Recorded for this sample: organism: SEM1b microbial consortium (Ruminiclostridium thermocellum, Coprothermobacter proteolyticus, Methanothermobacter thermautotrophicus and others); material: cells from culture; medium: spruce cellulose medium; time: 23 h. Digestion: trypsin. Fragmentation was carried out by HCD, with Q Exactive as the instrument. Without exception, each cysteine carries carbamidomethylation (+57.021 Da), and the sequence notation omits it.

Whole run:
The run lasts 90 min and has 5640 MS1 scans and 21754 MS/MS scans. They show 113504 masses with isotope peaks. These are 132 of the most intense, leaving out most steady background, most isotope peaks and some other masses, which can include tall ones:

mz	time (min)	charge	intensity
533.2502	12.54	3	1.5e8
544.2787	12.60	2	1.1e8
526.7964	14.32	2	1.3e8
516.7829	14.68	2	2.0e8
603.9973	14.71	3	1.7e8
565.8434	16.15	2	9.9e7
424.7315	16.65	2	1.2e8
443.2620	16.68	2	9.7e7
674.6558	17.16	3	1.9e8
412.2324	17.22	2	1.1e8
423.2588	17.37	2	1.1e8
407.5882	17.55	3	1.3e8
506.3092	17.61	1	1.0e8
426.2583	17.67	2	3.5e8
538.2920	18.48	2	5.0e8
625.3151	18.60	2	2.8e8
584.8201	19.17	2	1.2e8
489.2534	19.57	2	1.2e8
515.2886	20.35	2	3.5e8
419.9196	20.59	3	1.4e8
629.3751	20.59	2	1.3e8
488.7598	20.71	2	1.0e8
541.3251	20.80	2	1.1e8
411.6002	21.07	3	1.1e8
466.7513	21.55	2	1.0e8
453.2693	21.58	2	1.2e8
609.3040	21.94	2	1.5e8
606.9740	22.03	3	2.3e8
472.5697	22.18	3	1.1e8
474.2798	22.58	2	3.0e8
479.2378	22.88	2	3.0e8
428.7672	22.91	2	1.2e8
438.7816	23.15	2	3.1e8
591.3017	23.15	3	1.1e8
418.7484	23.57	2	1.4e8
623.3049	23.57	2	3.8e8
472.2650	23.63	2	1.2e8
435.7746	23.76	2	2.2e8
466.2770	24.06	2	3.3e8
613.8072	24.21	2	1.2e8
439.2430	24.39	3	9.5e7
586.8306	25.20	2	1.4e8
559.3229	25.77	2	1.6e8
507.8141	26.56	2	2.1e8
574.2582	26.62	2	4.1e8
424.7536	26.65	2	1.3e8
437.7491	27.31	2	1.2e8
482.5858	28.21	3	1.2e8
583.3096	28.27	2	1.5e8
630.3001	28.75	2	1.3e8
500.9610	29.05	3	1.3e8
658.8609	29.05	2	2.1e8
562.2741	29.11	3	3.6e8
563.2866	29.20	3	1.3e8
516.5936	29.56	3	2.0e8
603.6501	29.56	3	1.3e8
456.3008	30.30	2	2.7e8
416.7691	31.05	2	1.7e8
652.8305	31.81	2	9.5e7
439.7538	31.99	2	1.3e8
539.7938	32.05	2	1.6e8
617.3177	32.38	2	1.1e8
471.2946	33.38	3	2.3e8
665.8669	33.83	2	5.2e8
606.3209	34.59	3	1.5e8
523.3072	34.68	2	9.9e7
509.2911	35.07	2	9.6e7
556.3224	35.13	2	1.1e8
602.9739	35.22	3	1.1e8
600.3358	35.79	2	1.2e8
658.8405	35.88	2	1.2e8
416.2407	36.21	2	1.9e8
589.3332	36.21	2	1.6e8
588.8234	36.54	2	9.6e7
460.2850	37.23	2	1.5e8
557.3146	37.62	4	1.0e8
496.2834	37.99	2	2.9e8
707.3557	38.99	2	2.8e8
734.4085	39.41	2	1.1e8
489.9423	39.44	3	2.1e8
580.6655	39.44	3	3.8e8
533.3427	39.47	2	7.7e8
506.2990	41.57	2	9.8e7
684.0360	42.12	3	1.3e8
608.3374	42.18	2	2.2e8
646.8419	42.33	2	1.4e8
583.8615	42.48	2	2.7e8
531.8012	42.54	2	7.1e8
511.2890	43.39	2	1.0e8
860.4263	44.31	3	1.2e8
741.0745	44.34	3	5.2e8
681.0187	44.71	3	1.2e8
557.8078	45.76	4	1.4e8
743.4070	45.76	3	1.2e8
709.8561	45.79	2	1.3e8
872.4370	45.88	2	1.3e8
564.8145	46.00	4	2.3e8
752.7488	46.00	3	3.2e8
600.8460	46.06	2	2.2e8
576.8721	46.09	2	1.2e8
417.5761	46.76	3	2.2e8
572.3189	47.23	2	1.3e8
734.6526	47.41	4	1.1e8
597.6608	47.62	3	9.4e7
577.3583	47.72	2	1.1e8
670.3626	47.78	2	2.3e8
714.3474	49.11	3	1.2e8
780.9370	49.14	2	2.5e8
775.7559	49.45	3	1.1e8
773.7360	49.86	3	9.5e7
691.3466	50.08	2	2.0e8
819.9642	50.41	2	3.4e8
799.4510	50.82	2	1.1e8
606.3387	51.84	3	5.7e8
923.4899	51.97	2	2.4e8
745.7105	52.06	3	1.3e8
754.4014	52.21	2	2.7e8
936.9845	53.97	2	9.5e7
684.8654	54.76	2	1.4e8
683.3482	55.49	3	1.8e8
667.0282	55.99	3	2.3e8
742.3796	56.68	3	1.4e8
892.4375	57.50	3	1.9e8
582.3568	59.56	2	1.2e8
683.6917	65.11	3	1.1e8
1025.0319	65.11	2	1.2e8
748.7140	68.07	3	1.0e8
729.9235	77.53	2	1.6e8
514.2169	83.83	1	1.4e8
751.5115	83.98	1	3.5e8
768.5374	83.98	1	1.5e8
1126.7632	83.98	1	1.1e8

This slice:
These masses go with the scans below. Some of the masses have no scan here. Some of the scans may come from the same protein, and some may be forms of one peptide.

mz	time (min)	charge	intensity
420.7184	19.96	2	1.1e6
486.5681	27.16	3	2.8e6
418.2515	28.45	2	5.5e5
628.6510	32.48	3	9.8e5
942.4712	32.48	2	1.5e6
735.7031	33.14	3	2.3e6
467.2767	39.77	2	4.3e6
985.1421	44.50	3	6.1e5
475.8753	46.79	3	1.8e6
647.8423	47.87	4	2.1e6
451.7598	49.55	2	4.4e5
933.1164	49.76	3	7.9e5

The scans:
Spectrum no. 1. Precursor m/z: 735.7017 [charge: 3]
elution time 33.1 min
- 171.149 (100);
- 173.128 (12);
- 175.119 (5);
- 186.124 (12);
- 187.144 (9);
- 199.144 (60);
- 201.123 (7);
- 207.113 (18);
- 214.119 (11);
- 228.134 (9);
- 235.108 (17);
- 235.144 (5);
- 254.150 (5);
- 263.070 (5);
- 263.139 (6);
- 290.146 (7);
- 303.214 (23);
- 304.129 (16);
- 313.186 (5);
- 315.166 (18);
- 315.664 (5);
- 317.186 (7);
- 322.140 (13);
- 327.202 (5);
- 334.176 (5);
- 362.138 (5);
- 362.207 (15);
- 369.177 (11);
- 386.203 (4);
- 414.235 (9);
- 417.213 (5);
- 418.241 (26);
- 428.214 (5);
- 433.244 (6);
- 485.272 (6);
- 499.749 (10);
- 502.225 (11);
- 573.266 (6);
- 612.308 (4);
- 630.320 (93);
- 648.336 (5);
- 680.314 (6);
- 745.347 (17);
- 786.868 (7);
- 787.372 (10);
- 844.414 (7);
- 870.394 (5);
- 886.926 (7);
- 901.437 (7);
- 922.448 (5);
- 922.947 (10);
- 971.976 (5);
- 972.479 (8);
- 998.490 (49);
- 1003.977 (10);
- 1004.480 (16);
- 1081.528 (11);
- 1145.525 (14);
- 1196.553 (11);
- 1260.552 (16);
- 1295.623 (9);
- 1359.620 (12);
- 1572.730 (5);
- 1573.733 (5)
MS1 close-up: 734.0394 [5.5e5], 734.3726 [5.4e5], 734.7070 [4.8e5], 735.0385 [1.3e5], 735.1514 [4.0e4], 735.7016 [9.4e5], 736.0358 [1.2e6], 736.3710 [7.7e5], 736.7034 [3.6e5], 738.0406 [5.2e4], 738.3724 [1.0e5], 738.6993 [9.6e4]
Candidates, best first:
1. VVYASINVVDM[Oxidation]PGVDPDDRK - confident
From: GTP-dependent nucleic acid-binding protein EngD (COPRO5265_1291, B5Y9Z6, Coprothermobacter proteolyticus)
Fragment ions:
- 171.149 (100) [a2];
- 173.128 (12) [internal-SI-CO];
- 175.119 (5) [unknown];
- 186.124 (12) [internal-NV-CO];
- 187.144 (9) [unknown];
- 199.144 (60) [b2];
- 201.123 (7) [internal-SI];
- 207.113 (18) [internal-YA-CO];
- 214.119 (11) [internal-NV];
- 228.134 (9) [internal-IN];
- 235.108 (17) [internal-YA];
- 235.144 (5) [internal-VY-CO];
- 254.150 (5) [internal-PGV];
- 263.070 (5) [internal-DM[Oxidation]];
- 263.139 (6) [internal-VY];
- 290.146 (7) [unknown];
- 303.214 (23) [y2];
- 304.129 (16) [internal-YAS-H2O];
- 313.186 (5) [internal-NVV];
- 315.166 (18) [internal-SIN];
- 315.664 (5) [y5²⁺];
- 317.186 (7) [unknown];
- 322.140 (13) [internal-YAS];
- 327.202 (5) [internal-INV];
- 334.176 (5) [internal-VYA];
- 362.138 (5) [internal-VDM[Oxidation]];
- 362.207 (15) [b3];
- 369.177 (11) [internal-PGVD];
- 386.203 (4) [internal-ASIN];
- 414.235 (9) [internal-SINV];
- 417.213 (5) [unknown];
- 418.241 (26) [y3];
- 428.214 (5) [internal-NVVD];
- 433.244 (6) [b4];
- 485.272 (6) [unknown];
- 499.749 (10) [y9²⁺];
- 502.225 (11) [unknown];
- 573.266 (6) [y10²⁺];
- 612.308 (4) [y5-H2O];
- 630.320 (93) [y5];
- 648.336 (5) [unknown];
- 680.314 (6) [y12²⁺];
- 745.347 (17) [y6];
- 786.868 (7) [y14²⁺];
- 787.372 (10) [y14²⁺ iso1];
- 844.414 (7) [y7];
- 870.394 (5) [unknown];
- 886.926 (7) [y16²⁺];
- 901.437 (7) [y8];
- 922.448 (5) [y17²⁺];
- 922.947 (10) [y17²⁺ iso1];
- 971.976 (5) [y18-CH4SO²⁺];
- 972.479 (8) [y18-CH4SO²⁺ iso1];
- 998.490 (49) [y9];
- 1003.977 (10) [y18²⁺];
- 1004.480 (16) [y18²⁺ iso1];
- 1081.528 (11) [y10-CH4SO];
- 1145.525 (14) [y10];
- 1196.553 (11) [y11-CH4SO];
- 1260.552 (16) [y11];
- 1295.623 (9) [y12-CH4SO];
- 1359.620 (12) [y12];
- 1572.730 (5) [y14];
- 1573.733 (5) [y14 iso1]

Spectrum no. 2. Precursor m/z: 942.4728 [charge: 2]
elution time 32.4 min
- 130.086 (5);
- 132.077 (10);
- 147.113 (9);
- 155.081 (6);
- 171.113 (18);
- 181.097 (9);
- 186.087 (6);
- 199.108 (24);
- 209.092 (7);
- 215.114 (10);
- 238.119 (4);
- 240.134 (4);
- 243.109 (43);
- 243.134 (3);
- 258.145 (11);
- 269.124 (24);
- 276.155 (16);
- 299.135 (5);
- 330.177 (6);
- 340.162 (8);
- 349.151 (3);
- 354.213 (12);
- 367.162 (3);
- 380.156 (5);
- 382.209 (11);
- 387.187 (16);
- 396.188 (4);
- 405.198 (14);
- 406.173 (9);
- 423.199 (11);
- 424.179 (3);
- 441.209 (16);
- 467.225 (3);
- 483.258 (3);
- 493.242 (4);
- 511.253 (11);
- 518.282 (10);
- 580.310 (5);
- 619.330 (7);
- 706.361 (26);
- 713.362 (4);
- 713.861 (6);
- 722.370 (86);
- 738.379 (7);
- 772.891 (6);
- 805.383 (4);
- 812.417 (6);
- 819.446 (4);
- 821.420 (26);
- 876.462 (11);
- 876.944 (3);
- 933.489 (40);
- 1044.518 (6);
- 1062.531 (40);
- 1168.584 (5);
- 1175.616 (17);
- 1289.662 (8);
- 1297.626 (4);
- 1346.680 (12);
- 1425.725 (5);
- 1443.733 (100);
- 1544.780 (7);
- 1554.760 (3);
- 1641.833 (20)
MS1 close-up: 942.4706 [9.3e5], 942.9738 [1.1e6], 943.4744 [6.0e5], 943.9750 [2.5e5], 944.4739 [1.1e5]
Candidates, best first:
1. GGQPTPGNIEGGISTIEEK - confident
From: Altronate dehydratase (Anamo_1325, I4BXC7, Acetomicrobium mobile)
Fragment ions:
- 130.086 (5) [y1-NH3];
- 132.077 (10) [unknown];
- 147.113 (9) [y1];
- 155.081 (6) [internal-PG];
- 171.113 (18) [internal-GI];
- 181.097 (9) [internal-PT-H2O];
- 186.087 (6) [internal-GQ];
- 199.108 (24) [internal-PT];
- 209.092 (7) [unknown];
- 215.114 (10) [a3];
- 238.119 (4) [unknown];
- 240.134 (4) [unknown];
- 243.109 (43) [b3];
- 243.134 (3) [internal-IE];
- 258.145 (11) [y2-H2O];
- 269.124 (24) [internal-PGN];
- 276.155 (16) [y2];
- 299.135 (5) [unknown];
- 330.177 (6) [unknown];
- 340.162 (8) [b4];
- 349.151 (3) [unknown];
- 354.213 (12) [unknown];
- 367.162 (3) [unknown];
- 380.156 (5) [unknown];
- 382.209 (11) [internal-PGNI];
- 387.187 (16) [y3-H2O];
- 396.188 (4) [unknown];
- 405.198 (14) [y3];
- 406.173 (9) [unknown];
- 423.199 (11) [b5-H2O];
- 424.179 (3) [b5-NH3];
- 441.209 (16) [b5];
- 467.225 (3) [internal-PTPGN];
- 483.258 (3) [unknown];
- 493.242 (4) [unknown];
- 511.253 (11) [internal-PGNIE];
- 518.282 (10) [y4];
- 580.310 (5) [internal-PTPGNI];
- 619.330 (7) [y5];
- 706.361 (26) [y6];
- 713.362 (4) [y14-H2O²⁺];
- 713.861 (6) [y14-NH3²⁺];
- 722.370 (86) [y14²⁺];
- 738.379 (7) [unknown];
- 772.891 (6) [y15²⁺];
- 805.383 (4) [b9-NH3];
- 812.417 (6) [y16-H2O²⁺];
- 819.446 (4) [y7];
- 821.420 (26) [y16²⁺];
- 876.462 (11) [y8];
- 876.944 (3) [y17-NH3²⁺];
- 933.489 (40) [y9];
- 1044.518 (6) [y10-H2O];
- 1062.531 (40) [y10];
- 1168.584 (5) [unknown];
- 1175.616 (17) [y11];
- 1289.662 (8) [y12];
- 1297.626 (4) [unknown];
- 1346.680 (12) [y13];
- 1425.725 (5) [y14-H2O];
- 1443.733 (100) [y14];
- 1544.780 (7) [y15];
- 1554.760 (3) [unknown];
- 1641.833 (20) [y16]

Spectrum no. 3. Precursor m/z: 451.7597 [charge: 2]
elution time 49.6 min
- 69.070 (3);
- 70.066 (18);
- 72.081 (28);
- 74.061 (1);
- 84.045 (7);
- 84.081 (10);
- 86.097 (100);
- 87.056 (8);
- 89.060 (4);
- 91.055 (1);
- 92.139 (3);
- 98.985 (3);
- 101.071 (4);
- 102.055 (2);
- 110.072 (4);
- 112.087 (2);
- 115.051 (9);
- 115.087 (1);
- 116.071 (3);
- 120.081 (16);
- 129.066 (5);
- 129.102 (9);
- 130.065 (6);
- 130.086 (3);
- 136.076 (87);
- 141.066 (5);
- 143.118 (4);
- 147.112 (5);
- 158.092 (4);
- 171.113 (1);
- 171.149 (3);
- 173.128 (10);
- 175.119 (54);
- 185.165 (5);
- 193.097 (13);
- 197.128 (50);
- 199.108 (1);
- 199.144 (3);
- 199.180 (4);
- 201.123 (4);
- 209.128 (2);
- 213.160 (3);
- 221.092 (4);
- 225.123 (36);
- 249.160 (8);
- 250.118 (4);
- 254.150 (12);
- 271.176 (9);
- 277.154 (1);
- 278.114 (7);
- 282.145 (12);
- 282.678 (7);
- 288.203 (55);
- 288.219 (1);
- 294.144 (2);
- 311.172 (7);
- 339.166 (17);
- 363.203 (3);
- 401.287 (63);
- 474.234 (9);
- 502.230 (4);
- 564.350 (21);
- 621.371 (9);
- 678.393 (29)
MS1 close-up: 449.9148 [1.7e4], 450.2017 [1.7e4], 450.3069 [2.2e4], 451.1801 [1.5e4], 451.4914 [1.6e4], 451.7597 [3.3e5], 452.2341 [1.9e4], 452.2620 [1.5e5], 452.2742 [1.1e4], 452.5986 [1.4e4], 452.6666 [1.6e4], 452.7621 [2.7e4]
Candidates, best first:
1. [Gln->pyro-Glu]-QLGGYILR - confident
From: Probable tRNA sulfurtransferase (thiI, A3DEB6, Acetivibrio thermocellus)
Fragment ions:
- 69.070 (3) [unknown];
- 70.066 (18) [unknown];
- 72.081 (28) [unknown];
- 74.061 (1) [unknown];
- 84.045 (7) [a1];
- 84.081 (10) [unknown];
- 86.097 (100) [Imm-L/I];
- 87.056 (8) [internal-GG-CO];
- 89.060 (4) [unknown];
- 91.055 (1) [unknown];
- 92.139 (3) [unknown];
- 98.985 (3) [unknown];
- 101.071 (4) [Imm-Q];
- 102.055 (2) [unknown];
- 110.072 (4) [unknown];
- 112.087 (2) [Imm-R-NH3];
- 115.051 (9) [internal-GG];
- 115.087 (1) [unknown];
- 116.071 (3) [unknown];
- 120.081 (16) [unknown];
- 129.066 (5) [unknown];
- 129.102 (9) [unknown];
- 130.065 (6) [unknown];
- 130.086 (3) [unknown];
- 136.076 (87) [Imm-Y];
- 141.066 (5) [unknown];
- 143.118 (4) [internal-LG-CO];
- 147.112 (5) [unknown];
- 158.092 (4) [y1-NH3];
- 171.113 (1) [internal-LG];
- 171.149 (3) [unknown];
- 173.128 (10) [unknown];
- 175.119 (54) [y1];
- 185.165 (5) [unknown];
- 193.097 (13) [internal-GY-CO];
- 197.128 (50) [a2];
- 199.108 (1) [unknown];
- 199.144 (3) [unknown];
- 199.180 (4) [unknown];
- 201.123 (4) [unknown];
- 209.128 (2) [unknown];
- 213.160 (3) [unknown];
- 221.092 (4) [internal-GY];
- 225.123 (36) [b2];
- 249.160 (8) [internal-YI-CO];
- 250.118 (4) [unknown];
- 254.150 (12) [a3];
- 271.176 (9) [y2-NH3];
- 277.154 (1) [internal-YI];
- 278.114 (7) [internal-GGY];
- 282.145 (12) [b3];
- 282.678 (7) [y4²⁺];
- 288.203 (55) [y2];
- 288.219 (1) [unknown];
- 294.144 (2) [unknown];
- 311.172 (7) [a4];
- 339.166 (17) [b4];
- 363.203 (3) [unknown];
- 401.287 (63) [y3];
- 474.234 (9) [a5];
- 502.230 (4) [b5];
- 564.350 (21) [y4];
- 621.371 (9) [y5];
- 678.393 (29) [y6]

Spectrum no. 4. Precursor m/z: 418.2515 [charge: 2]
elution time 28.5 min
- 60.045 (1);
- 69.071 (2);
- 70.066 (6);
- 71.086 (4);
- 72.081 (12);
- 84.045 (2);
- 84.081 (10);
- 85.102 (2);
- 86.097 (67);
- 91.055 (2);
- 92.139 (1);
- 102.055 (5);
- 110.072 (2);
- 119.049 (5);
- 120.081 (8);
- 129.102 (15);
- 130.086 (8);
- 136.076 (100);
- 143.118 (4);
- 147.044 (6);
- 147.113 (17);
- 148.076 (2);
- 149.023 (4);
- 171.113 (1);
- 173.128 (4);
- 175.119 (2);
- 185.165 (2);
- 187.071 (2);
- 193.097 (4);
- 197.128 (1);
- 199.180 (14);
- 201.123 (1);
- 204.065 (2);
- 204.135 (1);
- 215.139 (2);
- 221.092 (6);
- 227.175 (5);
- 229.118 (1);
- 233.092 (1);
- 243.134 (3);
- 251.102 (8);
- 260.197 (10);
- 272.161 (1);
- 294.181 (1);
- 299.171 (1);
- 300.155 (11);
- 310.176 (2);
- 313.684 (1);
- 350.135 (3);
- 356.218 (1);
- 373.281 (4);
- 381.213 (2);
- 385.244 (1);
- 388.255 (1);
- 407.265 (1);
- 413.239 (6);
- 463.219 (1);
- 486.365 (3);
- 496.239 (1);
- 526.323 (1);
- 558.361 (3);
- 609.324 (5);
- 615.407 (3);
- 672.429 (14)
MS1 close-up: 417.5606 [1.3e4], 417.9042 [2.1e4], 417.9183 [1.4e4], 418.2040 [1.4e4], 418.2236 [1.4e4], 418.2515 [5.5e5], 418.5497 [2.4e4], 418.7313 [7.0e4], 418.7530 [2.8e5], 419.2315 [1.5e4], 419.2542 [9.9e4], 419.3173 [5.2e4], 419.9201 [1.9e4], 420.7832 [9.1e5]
Candidates, best first:
1. YGEILLK - possible
2. YGEILIK - possible
These differ only by I and L, which have the same mass.
From: Probable tRNA sulfurtransferase (thiI, A3DEB6, Acetivibrio thermocellus)
Fragment ions, taking the likeliest candidate:
- 60.045 (1) [unknown];
- 69.071 (2) [unknown];
- 70.066 (6) [unknown];
- 71.086 (4) [unknown];
- 72.081 (12) [unknown];
- 84.045 (2) [Imm-E-H2O];
- 84.081 (10) [Imm-K-NH3];
- 85.102 (2) [unknown];
- 86.097 (67) [Imm-L/I];
- 91.055 (2) [unknown];
- 92.139 (1) [unknown];
- 102.055 (5) [Imm-E];
- 110.072 (2) [unknown];
- 119.049 (5) [unknown];
- 120.081 (8) [unknown];
- 129.102 (15) [y1-H2O];
- 130.086 (8) [y1-NH3];
- 136.076 (100) [Imm-Y];
- 143.118 (4) [unknown];
- 147.044 (6) [unknown];
- 147.113 (17) [y1];
- 148.076 (2) [unknown];
- 149.023 (4) [unknown];
- 171.113 (1) [unknown];
- 173.128 (4) [unknown];
- 175.119 (2) [unknown];
- 185.165 (2) [unknown];
- 187.071 (2) [internal-GE];
- 193.097 (4) [a2];
- 197.128 (1) [unknown];
- 199.180 (14) [internal-IL-CO];
- 201.123 (1) [unknown];
- 204.065 (2) [unknown];
- 204.135 (1) [unknown];
- 215.139 (2) [internal-EI-CO];
- 221.092 (6) [b2];
- 227.175 (5) [internal-IL];
- 229.118 (1) [unknown];
- 233.092 (1) [unknown];
- 243.134 (3) [internal-EI];
- 251.102 (8) [unknown];
- 260.197 (10) [y2];
- 272.161 (1) [unknown];
- 294.181 (1) [unknown];
- 299.171 (1) [unknown];
- 300.155 (11) [internal-GEI];
- 310.176 (2) [unknown];
- 313.684 (1) [unknown];
- 350.135 (3) [b3];
- 356.218 (1) [internal-EIL];
- 373.281 (4) [y3];
- 381.213 (2) [unknown];
- 385.244 (1) [unknown];
- 388.255 (1) [unknown];
- 407.265 (1) [unknown];
- 413.239 (6) [internal-GEIL];
- 463.219 (1) [b4];
- 486.365 (3) [y4];
- 496.239 (1) [unknown];
- 526.323 (1) [unknown];
- 558.361 (3) [unknown];
- 609.324 (5) [unknown];
- 615.407 (3) [y5];
- 672.429 (14) [y6]

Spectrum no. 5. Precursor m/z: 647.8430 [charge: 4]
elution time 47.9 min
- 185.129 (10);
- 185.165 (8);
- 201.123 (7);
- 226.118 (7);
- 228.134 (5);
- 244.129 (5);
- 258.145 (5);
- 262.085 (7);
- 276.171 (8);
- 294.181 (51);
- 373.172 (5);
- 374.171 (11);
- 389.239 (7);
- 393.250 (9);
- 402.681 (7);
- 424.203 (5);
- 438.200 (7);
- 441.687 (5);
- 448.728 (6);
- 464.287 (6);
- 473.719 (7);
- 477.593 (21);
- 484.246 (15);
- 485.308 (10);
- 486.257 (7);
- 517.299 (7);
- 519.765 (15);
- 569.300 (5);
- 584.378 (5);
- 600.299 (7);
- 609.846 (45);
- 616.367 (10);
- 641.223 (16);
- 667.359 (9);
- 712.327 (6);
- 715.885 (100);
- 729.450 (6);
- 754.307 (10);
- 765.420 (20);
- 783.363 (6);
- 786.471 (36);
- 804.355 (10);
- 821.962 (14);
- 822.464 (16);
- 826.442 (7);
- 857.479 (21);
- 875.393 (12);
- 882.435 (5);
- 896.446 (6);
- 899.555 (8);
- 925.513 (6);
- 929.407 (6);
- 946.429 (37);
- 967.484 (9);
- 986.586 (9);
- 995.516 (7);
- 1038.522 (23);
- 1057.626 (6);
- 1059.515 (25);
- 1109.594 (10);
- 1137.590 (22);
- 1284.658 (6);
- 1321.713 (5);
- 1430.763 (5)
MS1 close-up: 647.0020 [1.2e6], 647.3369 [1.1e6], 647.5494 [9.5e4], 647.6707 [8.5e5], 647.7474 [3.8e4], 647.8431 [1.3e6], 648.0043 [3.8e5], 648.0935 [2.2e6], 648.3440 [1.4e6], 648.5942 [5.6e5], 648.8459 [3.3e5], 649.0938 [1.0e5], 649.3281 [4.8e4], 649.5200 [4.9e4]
Candidates, best first:
1. DKEINM[Oxidation]GAALVPDERVDALAAVFK - confident
From: GTP-dependent nucleic acid-binding protein EngD (COPRO5265_1291, B5Y9Z6, Coprothermobacter proteolyticus)
Fragment ions:
- 185.129 (10) [internal-AL];
- 185.165 (8) [unknown];
- 201.123 (7) [unknown];
- 226.118 (7) [b2-H2O];
- 228.134 (5) [internal-IN];
- 244.129 (5) [b2];
- 258.145 (5) [internal-KE];
- 262.085 (7) [internal-NM[Oxidation]];
- 276.171 (8) [y2-H2O];
- 294.181 (51) [y2];
- 373.172 (5) [b3];
- 374.171 (11) [b6²⁺];
- 389.239 (7) [unknown];
- 393.250 (9) [y3];
- 402.681 (7) [b7²⁺];
- 424.203 (5) [unknown];
- 438.200 (7) [b8²⁺];
- 441.687 (5) [unknown];
- 448.728 (6) [unknown];
- 464.287 (6) [y4];
- 473.719 (7) [b9²⁺];
- 477.593 (21) [y13³⁺];
- 484.246 (15) [unknown];
- 485.308 (10) [unknown];
- 486.257 (7) [b4];
- 517.299 (7) [unknown];
- 519.765 (15) [unknown];
- 569.300 (5) [unknown];
- 584.378 (5) [unknown];
- 600.299 (7) [b5];
- 609.846 (45) [y11²⁺];
- 616.367 (10) [unknown];
- 641.223 (16) [unknown];
- 667.359 (9) [y12²⁺];
- 712.327 (6) [internal-PDERVD];
- 715.885 (100) [y13²⁺];
- 729.450 (6) [unknown];
- 754.307 (10) [unknown];
- 765.420 (20) [y14²⁺];
- 783.363 (6) [unknown];
- 786.471 (36) [unknown];
- 804.355 (10) [b7];
- 821.962 (14) [y15²⁺];
- 822.464 (16) [y15²⁺ iso1];
- 826.442 (7) [unknown];
- 857.479 (21) [y16²⁺];
- 875.393 (12) [b8];
- 882.435 (5) [b9-CH4SO];
- 896.446 (6) [unknown];
- 899.555 (8) [unknown];
- 925.513 (6) [unknown];
- 929.407 (6) [b9-NH3];
- 946.429 (37) [b9];
- 967.484 (9) [unknown];
- 986.586 (9) [unknown];
- 995.516 (7) [b10-CH4SO];
- 1038.522 (23) [unknown];
- 1057.626 (6) [unknown];
- 1059.515 (25) [b10];
- 1109.594 (10) [unknown];
- 1137.590 (22) [unknown];
- 1284.658 (6) [unknown];
- 1321.713 (5) [unknown];
- 1430.763 (5) [y13]

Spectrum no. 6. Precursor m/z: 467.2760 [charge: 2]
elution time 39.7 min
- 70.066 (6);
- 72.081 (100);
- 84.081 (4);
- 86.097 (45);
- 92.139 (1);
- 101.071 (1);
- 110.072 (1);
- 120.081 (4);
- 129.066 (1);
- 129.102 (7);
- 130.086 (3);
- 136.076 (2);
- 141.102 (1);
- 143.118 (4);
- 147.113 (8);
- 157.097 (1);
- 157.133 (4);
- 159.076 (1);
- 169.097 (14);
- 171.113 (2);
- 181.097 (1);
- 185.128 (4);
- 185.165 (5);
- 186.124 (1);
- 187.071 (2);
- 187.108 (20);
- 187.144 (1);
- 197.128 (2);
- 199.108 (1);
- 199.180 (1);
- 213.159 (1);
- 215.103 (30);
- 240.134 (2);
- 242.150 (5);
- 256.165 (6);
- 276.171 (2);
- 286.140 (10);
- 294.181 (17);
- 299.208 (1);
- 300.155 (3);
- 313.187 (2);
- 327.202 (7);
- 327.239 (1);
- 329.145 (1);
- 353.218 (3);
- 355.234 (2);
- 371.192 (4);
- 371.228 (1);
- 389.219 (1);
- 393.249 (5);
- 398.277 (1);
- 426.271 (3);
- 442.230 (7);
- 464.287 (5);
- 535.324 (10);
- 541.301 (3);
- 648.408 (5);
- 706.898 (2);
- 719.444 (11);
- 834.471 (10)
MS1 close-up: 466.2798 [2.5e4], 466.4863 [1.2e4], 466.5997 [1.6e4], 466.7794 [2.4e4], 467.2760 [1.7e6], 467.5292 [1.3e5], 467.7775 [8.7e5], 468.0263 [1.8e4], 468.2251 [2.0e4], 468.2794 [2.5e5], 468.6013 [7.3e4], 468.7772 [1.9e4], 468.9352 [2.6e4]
Compared with scan 5, this peptide measures about 1654.81 Da lighter. Recurring here: scan 5's y2, y3 and y4.
Candidates, best first:
1. VDALAAVFK - confident
From: GTP-dependent nucleic acid-binding protein EngD (COPRO5265_1291, B5Y9Z6, Coprothermobacter proteolyticus)
Fragment ions:
- 70.066 (6) [unknown];
- 72.081 (100) [Imm-V];
- 84.081 (4) [Imm-K-NH3];
- 86.097 (45) [Imm-L/I];
- 92.139 (1) [unknown];
- 101.071 (1) [unknown];
- 110.072 (1) [unknown];
- 120.081 (4) [Imm-F];
- 129.066 (1) [unknown];
- 129.102 (7) [y1-H2O];
- 130.086 (3) [y1-NH3];
- 136.076 (2) [unknown];
- 141.102 (1) [unknown];
- 143.118 (4) [internal-AV-CO];
- 147.113 (8) [y1];
- 157.097 (1) [unknown];
- 157.133 (4) [internal-AL-CO];
- 159.076 (1) [internal-DA-CO];
- 169.097 (14) [unknown];
- 171.113 (2) [internal-AV];
- 181.097 (1) [unknown];
- 185.128 (4) [internal-AL];
- 185.165 (5) [unknown];
- 186.124 (1) [unknown];
- 187.071 (2) [internal-DA];
- 187.108 (20) [a2];
- 187.144 (1) [unknown];
- 197.128 (2) [unknown];
- 199.108 (1) [unknown];
- 199.180 (1) [unknown];
- 213.159 (1) [unknown];
- 215.103 (30) [b2];
- 240.134 (2) [unknown];
- 242.150 (5) [internal-AAV];
- 256.165 (6) [internal-ALA];
- 276.171 (2) [y2-H2O];
- 286.140 (10) [b3];
- 294.181 (17) [y2];
- 299.208 (1) [unknown];
- 300.155 (3) [internal-DAL];
- 313.187 (2) [unknown];
- 327.202 (7) [internal-ALAA];
- 327.239 (1) [unknown];
- 329.145 (1) [unknown];
- 353.218 (3) [unknown];
- 355.234 (2) [internal-LAAV];
- 371.192 (4) [internal-DALA];
- 371.228 (1) [unknown];
- 389.219 (1) [internal-AAVF];
- 393.249 (5) [y3];
- 398.277 (1) [unknown];
- 426.271 (3) [unknown];
- 442.230 (7) [unknown];
- 464.287 (5) [y4];
- 535.324 (10) [y5];
- 541.301 (3) [b6];
- 648.408 (5) [y6];
- 706.898 (2) [unknown];
- 719.444 (11) [y7];
- 834.471 (10) [y8]

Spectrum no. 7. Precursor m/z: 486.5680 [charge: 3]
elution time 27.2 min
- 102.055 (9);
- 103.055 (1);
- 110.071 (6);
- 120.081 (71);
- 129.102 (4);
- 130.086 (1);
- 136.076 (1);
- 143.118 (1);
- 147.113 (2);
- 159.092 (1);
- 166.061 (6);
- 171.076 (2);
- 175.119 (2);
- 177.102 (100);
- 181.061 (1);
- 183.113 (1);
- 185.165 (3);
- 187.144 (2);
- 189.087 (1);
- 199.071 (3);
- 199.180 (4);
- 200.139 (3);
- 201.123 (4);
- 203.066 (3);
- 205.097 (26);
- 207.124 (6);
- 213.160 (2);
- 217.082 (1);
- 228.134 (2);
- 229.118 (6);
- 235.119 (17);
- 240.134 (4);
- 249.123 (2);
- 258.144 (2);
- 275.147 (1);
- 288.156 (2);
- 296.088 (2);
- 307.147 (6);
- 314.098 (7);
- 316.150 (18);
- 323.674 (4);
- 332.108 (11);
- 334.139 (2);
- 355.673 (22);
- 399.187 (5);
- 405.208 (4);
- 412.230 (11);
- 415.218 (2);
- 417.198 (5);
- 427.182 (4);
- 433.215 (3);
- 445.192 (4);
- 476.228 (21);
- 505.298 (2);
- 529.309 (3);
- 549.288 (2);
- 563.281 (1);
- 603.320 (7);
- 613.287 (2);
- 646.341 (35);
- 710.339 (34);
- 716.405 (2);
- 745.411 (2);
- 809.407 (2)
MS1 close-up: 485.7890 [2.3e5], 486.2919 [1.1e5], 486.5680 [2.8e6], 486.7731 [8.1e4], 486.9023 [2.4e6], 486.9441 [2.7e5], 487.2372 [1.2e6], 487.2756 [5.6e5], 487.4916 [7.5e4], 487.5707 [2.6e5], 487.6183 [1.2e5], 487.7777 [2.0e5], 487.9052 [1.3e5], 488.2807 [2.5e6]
Candidates, best first:
1. GFESDLVPHPM[Oxidation]GR - confident
From: GTP-dependent nucleic acid-binding protein EngD (COPRO5265_1291, B5Y9Z6, Coprothermobacter proteolyticus)
Fragment ions:
- 102.055 (9) [Imm-E];
- 103.055 (1) [unknown];
- 110.071 (6) [Imm-H];
- 120.081 (71) [Imm-F];
- 129.102 (4) [unknown];
- 130.086 (1) [unknown];
- 136.076 (1) [unknown];
- 143.118 (1) [unknown];
- 147.113 (2) [unknown];
- 159.092 (1) [unknown];
- 166.061 (6) [unknown];
- 171.076 (2) [unknown];
- 175.119 (2) [y1];
- 177.102 (100) [a2];
- 181.061 (1) [unknown];
- 183.113 (1) [unknown];
- 185.165 (3) [internal-LV-CO];
- 187.144 (2) [unknown];
- 189.087 (1) [internal-ES-CO];
- 199.071 (3) [internal-ES-H2O];
- 199.180 (4) [unknown];
- 200.139 (3) [unknown];
- 201.123 (4) [internal-DL-CO];
- 203.066 (3) [internal-SD];
- 205.097 (26) [b2];
- 207.124 (6) [internal-PH-CO];
- 213.160 (2) [internal-LV];
- 217.082 (1) [internal-ES];
- 228.134 (2) [unknown];
- 229.118 (6) [internal-DL];
- 235.119 (17) [internal-PH];
- 240.134 (4) [unknown];
- 249.123 (2) [unknown];
- 258.144 (2) [unknown];
- 275.147 (1) [y5-CH4SO²⁺];
- 288.156 (2) [unknown];
- 296.088 (2) [unknown];
- 307.147 (6) [y5²⁺];
- 314.098 (7) [internal-ESD-H2O];
- 316.150 (18) [internal-SDL];
- 323.674 (4) [y6-CH4SO²⁺];
- 332.108 (11) [internal-ESD];
- 334.139 (2) [b3];
- 355.673 (22) [y6²⁺];
- 399.187 (5) [unknown];
- 405.208 (4) [y7²⁺];
- 412.230 (11) [y4-CH4SO];
- 415.218 (2) [internal-SDLV];
- 417.198 (5) [unknown];
- 427.182 (4) [unknown];
- 433.215 (3) [unknown];
- 445.192 (4) [internal-ESDL];
- 476.228 (21) [y4];
- 505.298 (2) [unknown];
- 529.309 (3) [unknown];
- 549.288 (2) [y5-CH4SO];
- 563.281 (1) [unknown];
- 603.320 (7) [unknown];
- 613.287 (2) [y5];
- 646.341 (35) [y6-CH4SO];
- 710.339 (34) [y6];
- 716.405 (2) [unknown];
- 745.411 (2) [y7-CH4SO];
- 809.407 (2) [y7]

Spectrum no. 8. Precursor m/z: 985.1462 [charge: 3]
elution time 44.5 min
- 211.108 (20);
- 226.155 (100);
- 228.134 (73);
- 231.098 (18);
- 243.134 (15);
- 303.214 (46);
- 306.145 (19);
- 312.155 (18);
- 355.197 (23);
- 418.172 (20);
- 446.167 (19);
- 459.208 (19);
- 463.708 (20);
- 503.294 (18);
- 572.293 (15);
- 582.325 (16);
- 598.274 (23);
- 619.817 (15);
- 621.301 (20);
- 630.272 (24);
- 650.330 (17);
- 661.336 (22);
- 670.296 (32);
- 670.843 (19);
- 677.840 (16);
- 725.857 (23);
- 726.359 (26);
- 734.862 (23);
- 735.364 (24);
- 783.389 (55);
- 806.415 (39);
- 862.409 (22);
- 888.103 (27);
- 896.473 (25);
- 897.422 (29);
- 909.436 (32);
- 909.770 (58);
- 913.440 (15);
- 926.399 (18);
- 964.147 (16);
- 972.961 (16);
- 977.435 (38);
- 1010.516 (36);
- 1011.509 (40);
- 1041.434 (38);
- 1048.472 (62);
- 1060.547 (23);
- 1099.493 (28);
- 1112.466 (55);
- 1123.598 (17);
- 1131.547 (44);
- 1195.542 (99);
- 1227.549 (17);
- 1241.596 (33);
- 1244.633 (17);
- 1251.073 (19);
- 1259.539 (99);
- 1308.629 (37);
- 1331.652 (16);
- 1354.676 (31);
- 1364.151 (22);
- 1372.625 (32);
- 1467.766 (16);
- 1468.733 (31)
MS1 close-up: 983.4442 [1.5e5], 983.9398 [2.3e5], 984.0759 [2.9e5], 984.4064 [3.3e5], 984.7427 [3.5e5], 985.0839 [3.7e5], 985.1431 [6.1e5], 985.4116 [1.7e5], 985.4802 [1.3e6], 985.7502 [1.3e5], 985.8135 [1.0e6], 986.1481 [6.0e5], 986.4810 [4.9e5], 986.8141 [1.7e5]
Candidates, best first:
1. INPKEDAEILDTELIFADM[Oxidation]EM[Oxidation]AEKR - confident
From: GTP-dependent nucleic acid-binding protein EngD (COPRO5265_1291, B5Y9Z6, Coprothermobacter proteolyticus)
Fragment ions:
- 211.108 (20) [b2-NH3];
- 226.155 (100) [unknown];
- 228.134 (73) [b2];
- 231.098 (18) [unknown];
- 243.134 (15) [unknown];
- 303.214 (46) [y2];
- 306.145 (19) [unknown];
- 312.155 (18) [unknown];
- 355.197 (23) [internal-PKE];
- 418.172 (20) [unknown];
- 446.167 (19) [unknown];
- 459.208 (19) [internal-LDTE];
- 463.708 (20) [y7²⁺];
- 503.294 (18) [y4];
- 572.293 (15) [unknown];
- 582.325 (16) [b5];
- 598.274 (23) [y10-CH4SO²⁺];
- 619.817 (15) [b11²⁺];
- 621.301 (20) [unknown];
- 630.272 (24) [y10²⁺];
- 650.330 (17) [y5];
- 661.336 (22) [b12-H2O²⁺];
- 670.296 (32) [unknown];
- 670.843 (19) [unknown];
- 677.840 (16) [unknown];
- 725.857 (23) [b13-H2O²⁺];
- 726.359 (26) [b13-H2O²⁺ iso1];
- 734.862 (23) [b13²⁺];
- 735.364 (24) [b13²⁺ iso1];
- 783.389 (55) [unknown];
- 806.415 (39) [unknown];
- 862.409 (22) [y7-CH4SO];
- 888.103 (27) [unknown];
- 896.473 (25) [unknown];
- 897.422 (29) [unknown];
- 909.436 (32) [y23³⁺];
- 909.770 (58) [y23³⁺ iso1];
- 913.440 (15) [unknown];
- 926.399 (18) [y7];
- 964.147 (16) [unknown];
- 972.961 (16) [unknown];
- 977.435 (38) [y8-CH4SO];
- 1010.516 (36) [b9];
- 1011.509 (40) [unknown];
- 1041.434 (38) [y8];
- 1048.472 (62) [y9-CH4SO];
- 1060.547 (23) [unknown];
- 1099.493 (28) [unknown];
- 1112.466 (55) [y9];
- 1123.598 (17) [b10];
- 1131.547 (44) [unknown];
- 1195.542 (99) [y10-CH4SO];
- 1227.549 (17) [unknown];
- 1241.596 (33) [unknown];
- 1244.633 (17) [unknown];
- 1251.073 (19) [y21²⁺];
- 1259.539 (99) [y10];
- 1308.629 (37) [y11-CH4SO];
- 1331.652 (16) [unknown];
- 1354.676 (31) [unknown];
- 1364.151 (22) [unknown];
- 1372.625 (32) [y11];
- 1467.766 (16) [unknown];
- 1468.733 (31) [unknown]

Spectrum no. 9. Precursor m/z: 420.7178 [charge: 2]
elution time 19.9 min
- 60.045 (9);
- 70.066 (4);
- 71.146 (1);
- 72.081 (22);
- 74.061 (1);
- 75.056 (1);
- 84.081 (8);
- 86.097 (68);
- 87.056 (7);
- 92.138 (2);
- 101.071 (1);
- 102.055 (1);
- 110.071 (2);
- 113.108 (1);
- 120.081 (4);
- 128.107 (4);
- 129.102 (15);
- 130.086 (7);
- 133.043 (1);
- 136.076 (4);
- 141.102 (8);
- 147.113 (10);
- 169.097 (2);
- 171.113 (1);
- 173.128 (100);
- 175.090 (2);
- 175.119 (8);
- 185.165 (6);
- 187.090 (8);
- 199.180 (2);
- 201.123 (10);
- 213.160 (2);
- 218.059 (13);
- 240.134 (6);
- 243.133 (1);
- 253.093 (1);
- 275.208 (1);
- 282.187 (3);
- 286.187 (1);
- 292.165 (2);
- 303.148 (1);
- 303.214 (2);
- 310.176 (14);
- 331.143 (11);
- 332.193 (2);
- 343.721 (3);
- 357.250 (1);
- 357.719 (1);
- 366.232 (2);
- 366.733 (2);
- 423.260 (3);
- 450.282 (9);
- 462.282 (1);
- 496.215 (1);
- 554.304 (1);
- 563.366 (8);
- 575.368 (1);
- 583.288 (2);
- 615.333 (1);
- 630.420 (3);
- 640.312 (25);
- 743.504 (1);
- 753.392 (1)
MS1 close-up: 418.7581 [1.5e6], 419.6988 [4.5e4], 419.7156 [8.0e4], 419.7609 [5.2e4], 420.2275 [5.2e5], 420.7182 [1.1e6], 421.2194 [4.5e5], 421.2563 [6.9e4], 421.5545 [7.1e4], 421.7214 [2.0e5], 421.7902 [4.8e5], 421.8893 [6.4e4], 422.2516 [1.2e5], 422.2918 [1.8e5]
Candidates, best first:
1. SLGCIYK - confident
From: Altronate dehydratase (Anamo_1325, I4BXC7, Acetomicrobium mobile)
Fragment ions:
- 60.045 (9) [a1];
- 70.066 (4) [unknown];
- 71.146 (1) [unknown];
- 72.081 (22) [unknown];
- 74.061 (1) [unknown];
- 75.056 (1) [unknown];
- 84.081 (8) [Imm-K-NH3];
- 86.097 (68) [Imm-L/I];
- 87.056 (7) [unknown];
- 92.138 (2) [unknown];
- 101.071 (1) [unknown];
- 102.055 (1) [unknown];
- 110.071 (2) [unknown];
- 113.108 (1) [unknown];
- 120.081 (4) [unknown];
- 128.107 (4) [unknown];
- 129.102 (15) [y1-H2O];
- 130.086 (7) [y1-NH3];
- 133.043 (1) [Imm-C(cam)];
- 136.076 (4) [Imm-Y];
- 141.102 (8) [unknown];
- 147.113 (10) [y1];
- 169.097 (2) [unknown];
- 171.113 (1) [internal-LG];
- 173.128 (100) [a2];
- 175.090 (2) [unknown];
- 175.119 (8) [unknown];
- 185.165 (6) [unknown];
- 187.090 (8) [unknown];
- 199.180 (2) [unknown];
- 201.123 (10) [b2];
- 213.160 (2) [unknown];
- 218.059 (13) [internal-GC];
- 240.134 (6) [b3-H2O];
- 243.133 (1) [unknown];
- 253.093 (1) [unknown];
- 275.208 (1) [unknown];
- 282.187 (3) [unknown];
- 286.187 (1) [unknown];
- 292.165 (2) [y2-H2O];
- 303.148 (1) [unknown];
- 303.214 (2) [unknown];
- 310.176 (14) [y2];
- 331.143 (11) [internal-LGC];
- 332.193 (2) [unknown];
- 343.721 (3) [unknown];
- 357.250 (1) [unknown];
- 357.719 (1) [unknown];
- 366.232 (2) [unknown];
- 366.733 (2) [unknown];
- 423.260 (3) [y3];
- 450.282 (9) [unknown];
- 462.282 (1) [unknown];
- 496.215 (1) [unknown];
- 554.304 (1) [unknown];
- 563.366 (8) [unknown];
- 575.368 (1) [unknown];
- 583.288 (2) [y4];
- 615.333 (1) [unknown];
- 630.420 (3) [unknown];
- 640.312 (25) [y5];
- 743.504 (1) [unknown];
- 753.392 (1) [y6]

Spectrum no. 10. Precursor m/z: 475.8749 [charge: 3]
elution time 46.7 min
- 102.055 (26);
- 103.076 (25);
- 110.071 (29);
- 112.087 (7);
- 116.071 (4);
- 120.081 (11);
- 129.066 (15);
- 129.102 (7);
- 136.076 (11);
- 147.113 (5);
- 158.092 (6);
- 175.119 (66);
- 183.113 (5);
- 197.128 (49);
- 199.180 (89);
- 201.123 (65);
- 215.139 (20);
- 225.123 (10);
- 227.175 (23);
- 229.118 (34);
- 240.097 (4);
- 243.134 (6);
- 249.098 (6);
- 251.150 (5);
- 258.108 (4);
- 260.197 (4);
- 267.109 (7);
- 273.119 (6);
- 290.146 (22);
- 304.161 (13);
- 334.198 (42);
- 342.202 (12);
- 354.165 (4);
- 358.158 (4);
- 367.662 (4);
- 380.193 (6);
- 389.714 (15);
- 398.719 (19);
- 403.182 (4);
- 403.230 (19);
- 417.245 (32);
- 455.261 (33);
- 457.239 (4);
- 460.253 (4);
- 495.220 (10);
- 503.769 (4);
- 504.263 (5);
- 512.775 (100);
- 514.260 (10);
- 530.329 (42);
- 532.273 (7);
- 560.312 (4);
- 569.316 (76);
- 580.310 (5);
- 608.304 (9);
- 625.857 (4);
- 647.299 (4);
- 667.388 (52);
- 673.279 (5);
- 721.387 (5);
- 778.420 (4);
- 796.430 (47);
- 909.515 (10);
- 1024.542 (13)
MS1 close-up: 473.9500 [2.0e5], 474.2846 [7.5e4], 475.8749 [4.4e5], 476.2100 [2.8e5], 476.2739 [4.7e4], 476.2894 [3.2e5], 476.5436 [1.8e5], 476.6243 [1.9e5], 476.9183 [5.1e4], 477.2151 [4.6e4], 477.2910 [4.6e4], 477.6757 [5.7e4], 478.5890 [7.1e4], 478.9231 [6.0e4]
Candidates, best first: unidentified

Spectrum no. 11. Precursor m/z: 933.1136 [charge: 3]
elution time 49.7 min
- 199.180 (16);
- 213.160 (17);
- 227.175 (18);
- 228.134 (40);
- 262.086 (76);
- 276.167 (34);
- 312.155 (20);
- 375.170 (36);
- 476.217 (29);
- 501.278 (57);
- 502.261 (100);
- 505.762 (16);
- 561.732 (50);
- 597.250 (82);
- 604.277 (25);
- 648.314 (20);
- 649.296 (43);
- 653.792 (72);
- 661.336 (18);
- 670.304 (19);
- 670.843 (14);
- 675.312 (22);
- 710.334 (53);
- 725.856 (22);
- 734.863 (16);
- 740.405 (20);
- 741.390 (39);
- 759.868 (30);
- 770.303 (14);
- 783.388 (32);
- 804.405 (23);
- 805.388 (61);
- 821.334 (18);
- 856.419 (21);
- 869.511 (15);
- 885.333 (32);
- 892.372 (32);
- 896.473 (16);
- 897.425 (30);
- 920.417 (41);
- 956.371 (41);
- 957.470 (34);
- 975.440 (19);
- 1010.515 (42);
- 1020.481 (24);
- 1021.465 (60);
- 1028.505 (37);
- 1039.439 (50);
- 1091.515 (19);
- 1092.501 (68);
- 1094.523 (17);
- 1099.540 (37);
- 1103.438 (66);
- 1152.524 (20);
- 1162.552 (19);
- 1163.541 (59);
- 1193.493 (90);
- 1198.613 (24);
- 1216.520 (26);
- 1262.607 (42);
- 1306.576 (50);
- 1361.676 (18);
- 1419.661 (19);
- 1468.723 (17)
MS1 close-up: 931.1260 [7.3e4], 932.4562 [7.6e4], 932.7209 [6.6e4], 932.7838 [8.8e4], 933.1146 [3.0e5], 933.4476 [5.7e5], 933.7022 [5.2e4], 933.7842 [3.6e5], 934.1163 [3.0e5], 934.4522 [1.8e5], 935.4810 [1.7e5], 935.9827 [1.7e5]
Against scan 8, the neutral mass is about 156.10 Da lighter. The peaks in common include scan 8's b2, b9 and b13²⁺. Shifted by that mass: scan 8's y7 to 770.303 (y6 here), y8 to 885.333 (y7 here), y9 to 956.371 (y8 here), y10 to 1103.438 (y9 here), y11 to 1216.520 (y10 here).
Candidates, best first:
1. INPKEDAEILDTELIFADM[Oxidation]EM[Oxidation]AEK - probable
From: GTP-dependent nucleic acid-binding protein EngD (COPRO5265_1291, B5Y9Z6, Coprothermobacter proteolyticus)
Fragment ions:
- 199.180 (16) [unknown];
- 213.160 (17) [unknown];
- 227.175 (18) [unknown];
- 228.134 (40) [b2];
- 262.086 (76) [unknown];
- 276.167 (34) [unknown];
- 312.155 (20) [unknown];
- 375.170 (36) [unknown];
- 476.217 (29) [y4-H2O];
- 501.278 (57) [unknown];
- 502.261 (100) [unknown];
- 505.762 (16) [b9²⁺];
- 561.732 (50) [unknown];
- 597.250 (82) [unknown];
- 604.277 (25) [unknown];
- 648.314 (20) [unknown];
- 649.296 (43) [unknown];
- 653.792 (72) [unknown];
- 661.336 (18) [b12-H2O²⁺];
- 670.304 (19) [unknown];
- 670.843 (14) [unknown];
- 675.312 (22) [unknown];
- 710.334 (53) [unknown];
- 725.856 (22) [b13-H2O²⁺];
- 734.863 (16) [b13²⁺];
- 740.405 (20) [unknown];
- 741.390 (39) [unknown];
- 759.868 (30) [unknown];
- 770.303 (14) [y6];
- 783.388 (32) [unknown];
- 804.405 (23) [unknown];
- 805.388 (61) [unknown];
- 821.334 (18) [y7-CH4SO];
- 856.419 (21) [unknown];
- 869.511 (15) [unknown];
- 885.333 (32) [y7];
- 892.372 (32) [y8-CH4SO];
- 896.473 (16) [unknown];
- 897.425 (30) [b8];
- 920.417 (41) [unknown];
- 956.371 (41) [y8];
- 957.470 (34) [unknown];
- 975.440 (19) [unknown];
- 1010.515 (42) [b9];
- 1020.481 (24) [unknown];
- 1021.465 (60) [unknown];
- 1028.505 (37) [unknown];
- 1039.439 (50) [y9-CH4SO];
- 1091.515 (19) [unknown];
- 1092.501 (68) [unknown];
- 1094.523 (17) [unknown];
- 1099.540 (37) [unknown];
- 1103.438 (66) [y9];
- 1152.524 (20) [y10-CH4SO];
- 1162.552 (19) [unknown];
- 1163.541 (59) [unknown];
- 1193.493 (90) [unknown];
- 1198.613 (24) [unknown];
- 1216.520 (26) [y10];
- 1262.607 (42) [unknown];
- 1306.576 (50) [unknown];
- 1361.676 (18) [unknown];
- 1419.661 (19) [unknown];
- 1468.723 (17) [b13]

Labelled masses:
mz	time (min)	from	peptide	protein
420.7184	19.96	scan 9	SLGCIYK	Altronate dehydratase (I4BXC7)
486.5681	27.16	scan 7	GFESDLVPHPM[Oxidation]GR	GTP-dependent nucleic acid-binding protein EngD (B5Y9Z6)
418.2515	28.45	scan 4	YGEILLK (I or L uncertain)	thiI
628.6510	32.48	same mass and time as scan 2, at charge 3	GGQPTPGNIEGGISTIEEK	Altronate dehydratase (I4BXC7)
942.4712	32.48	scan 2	GGQPTPGNIEGGISTIEEK	Altronate dehydratase (I4BXC7)
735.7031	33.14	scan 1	VVYASINVVDM[Oxidation]PGVDPDDRK	GTP-dependent nucleic acid-binding protein EngD (B5Y9Z6)
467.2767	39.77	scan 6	VDALAAVFK	GTP-dependent nucleic acid-binding protein EngD (B5Y9Z6)
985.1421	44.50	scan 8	INPKEDAEILDTELIFADM[Oxidation]EM[Oxidation]AEKR	GTP-dependent nucleic acid-binding protein EngD (B5Y9Z6)
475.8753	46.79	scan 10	no label	-
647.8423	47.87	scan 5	DKEINM[Oxidation]GAALVPDERVDALAAVFK	GTP-dependent nucleic acid-binding protein EngD (B5Y9Z6)
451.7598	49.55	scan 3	[Gln->pyro-Glu]-QLGGYILR	thiI
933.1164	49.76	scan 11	INPKEDAEILDTELIFADM[Oxidation]EM[Oxidation]AEK	GTP-dependent nucleic acid-binding protein EngD (B5Y9Z6)

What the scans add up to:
- Scans 1, 5, 6, 7, 8 and 11: 6 peptides of GTP-dependent nucleic acid-binding protein EngD (COPRO5265_1291, B5Y9Z6, Coprothermobacter proteolyticus). These scans cover residues 29-52, 56-75 and 96-133 of its 344 residues.
- Scans 2 and 9: 2 peptides of Altronate dehydratase (Anamo_1325, I4BXC7, Acetomicrobium mobile). These scans cover residues 228-253 of its 385 residues.
- Scans 3 and 4: 2 peptides of Probable tRNA sulfurtransferase (thiI, A3DEB6, Acetivibrio thermocellus). These scans cover residues 9-15 and 130-137 of its 392 residues.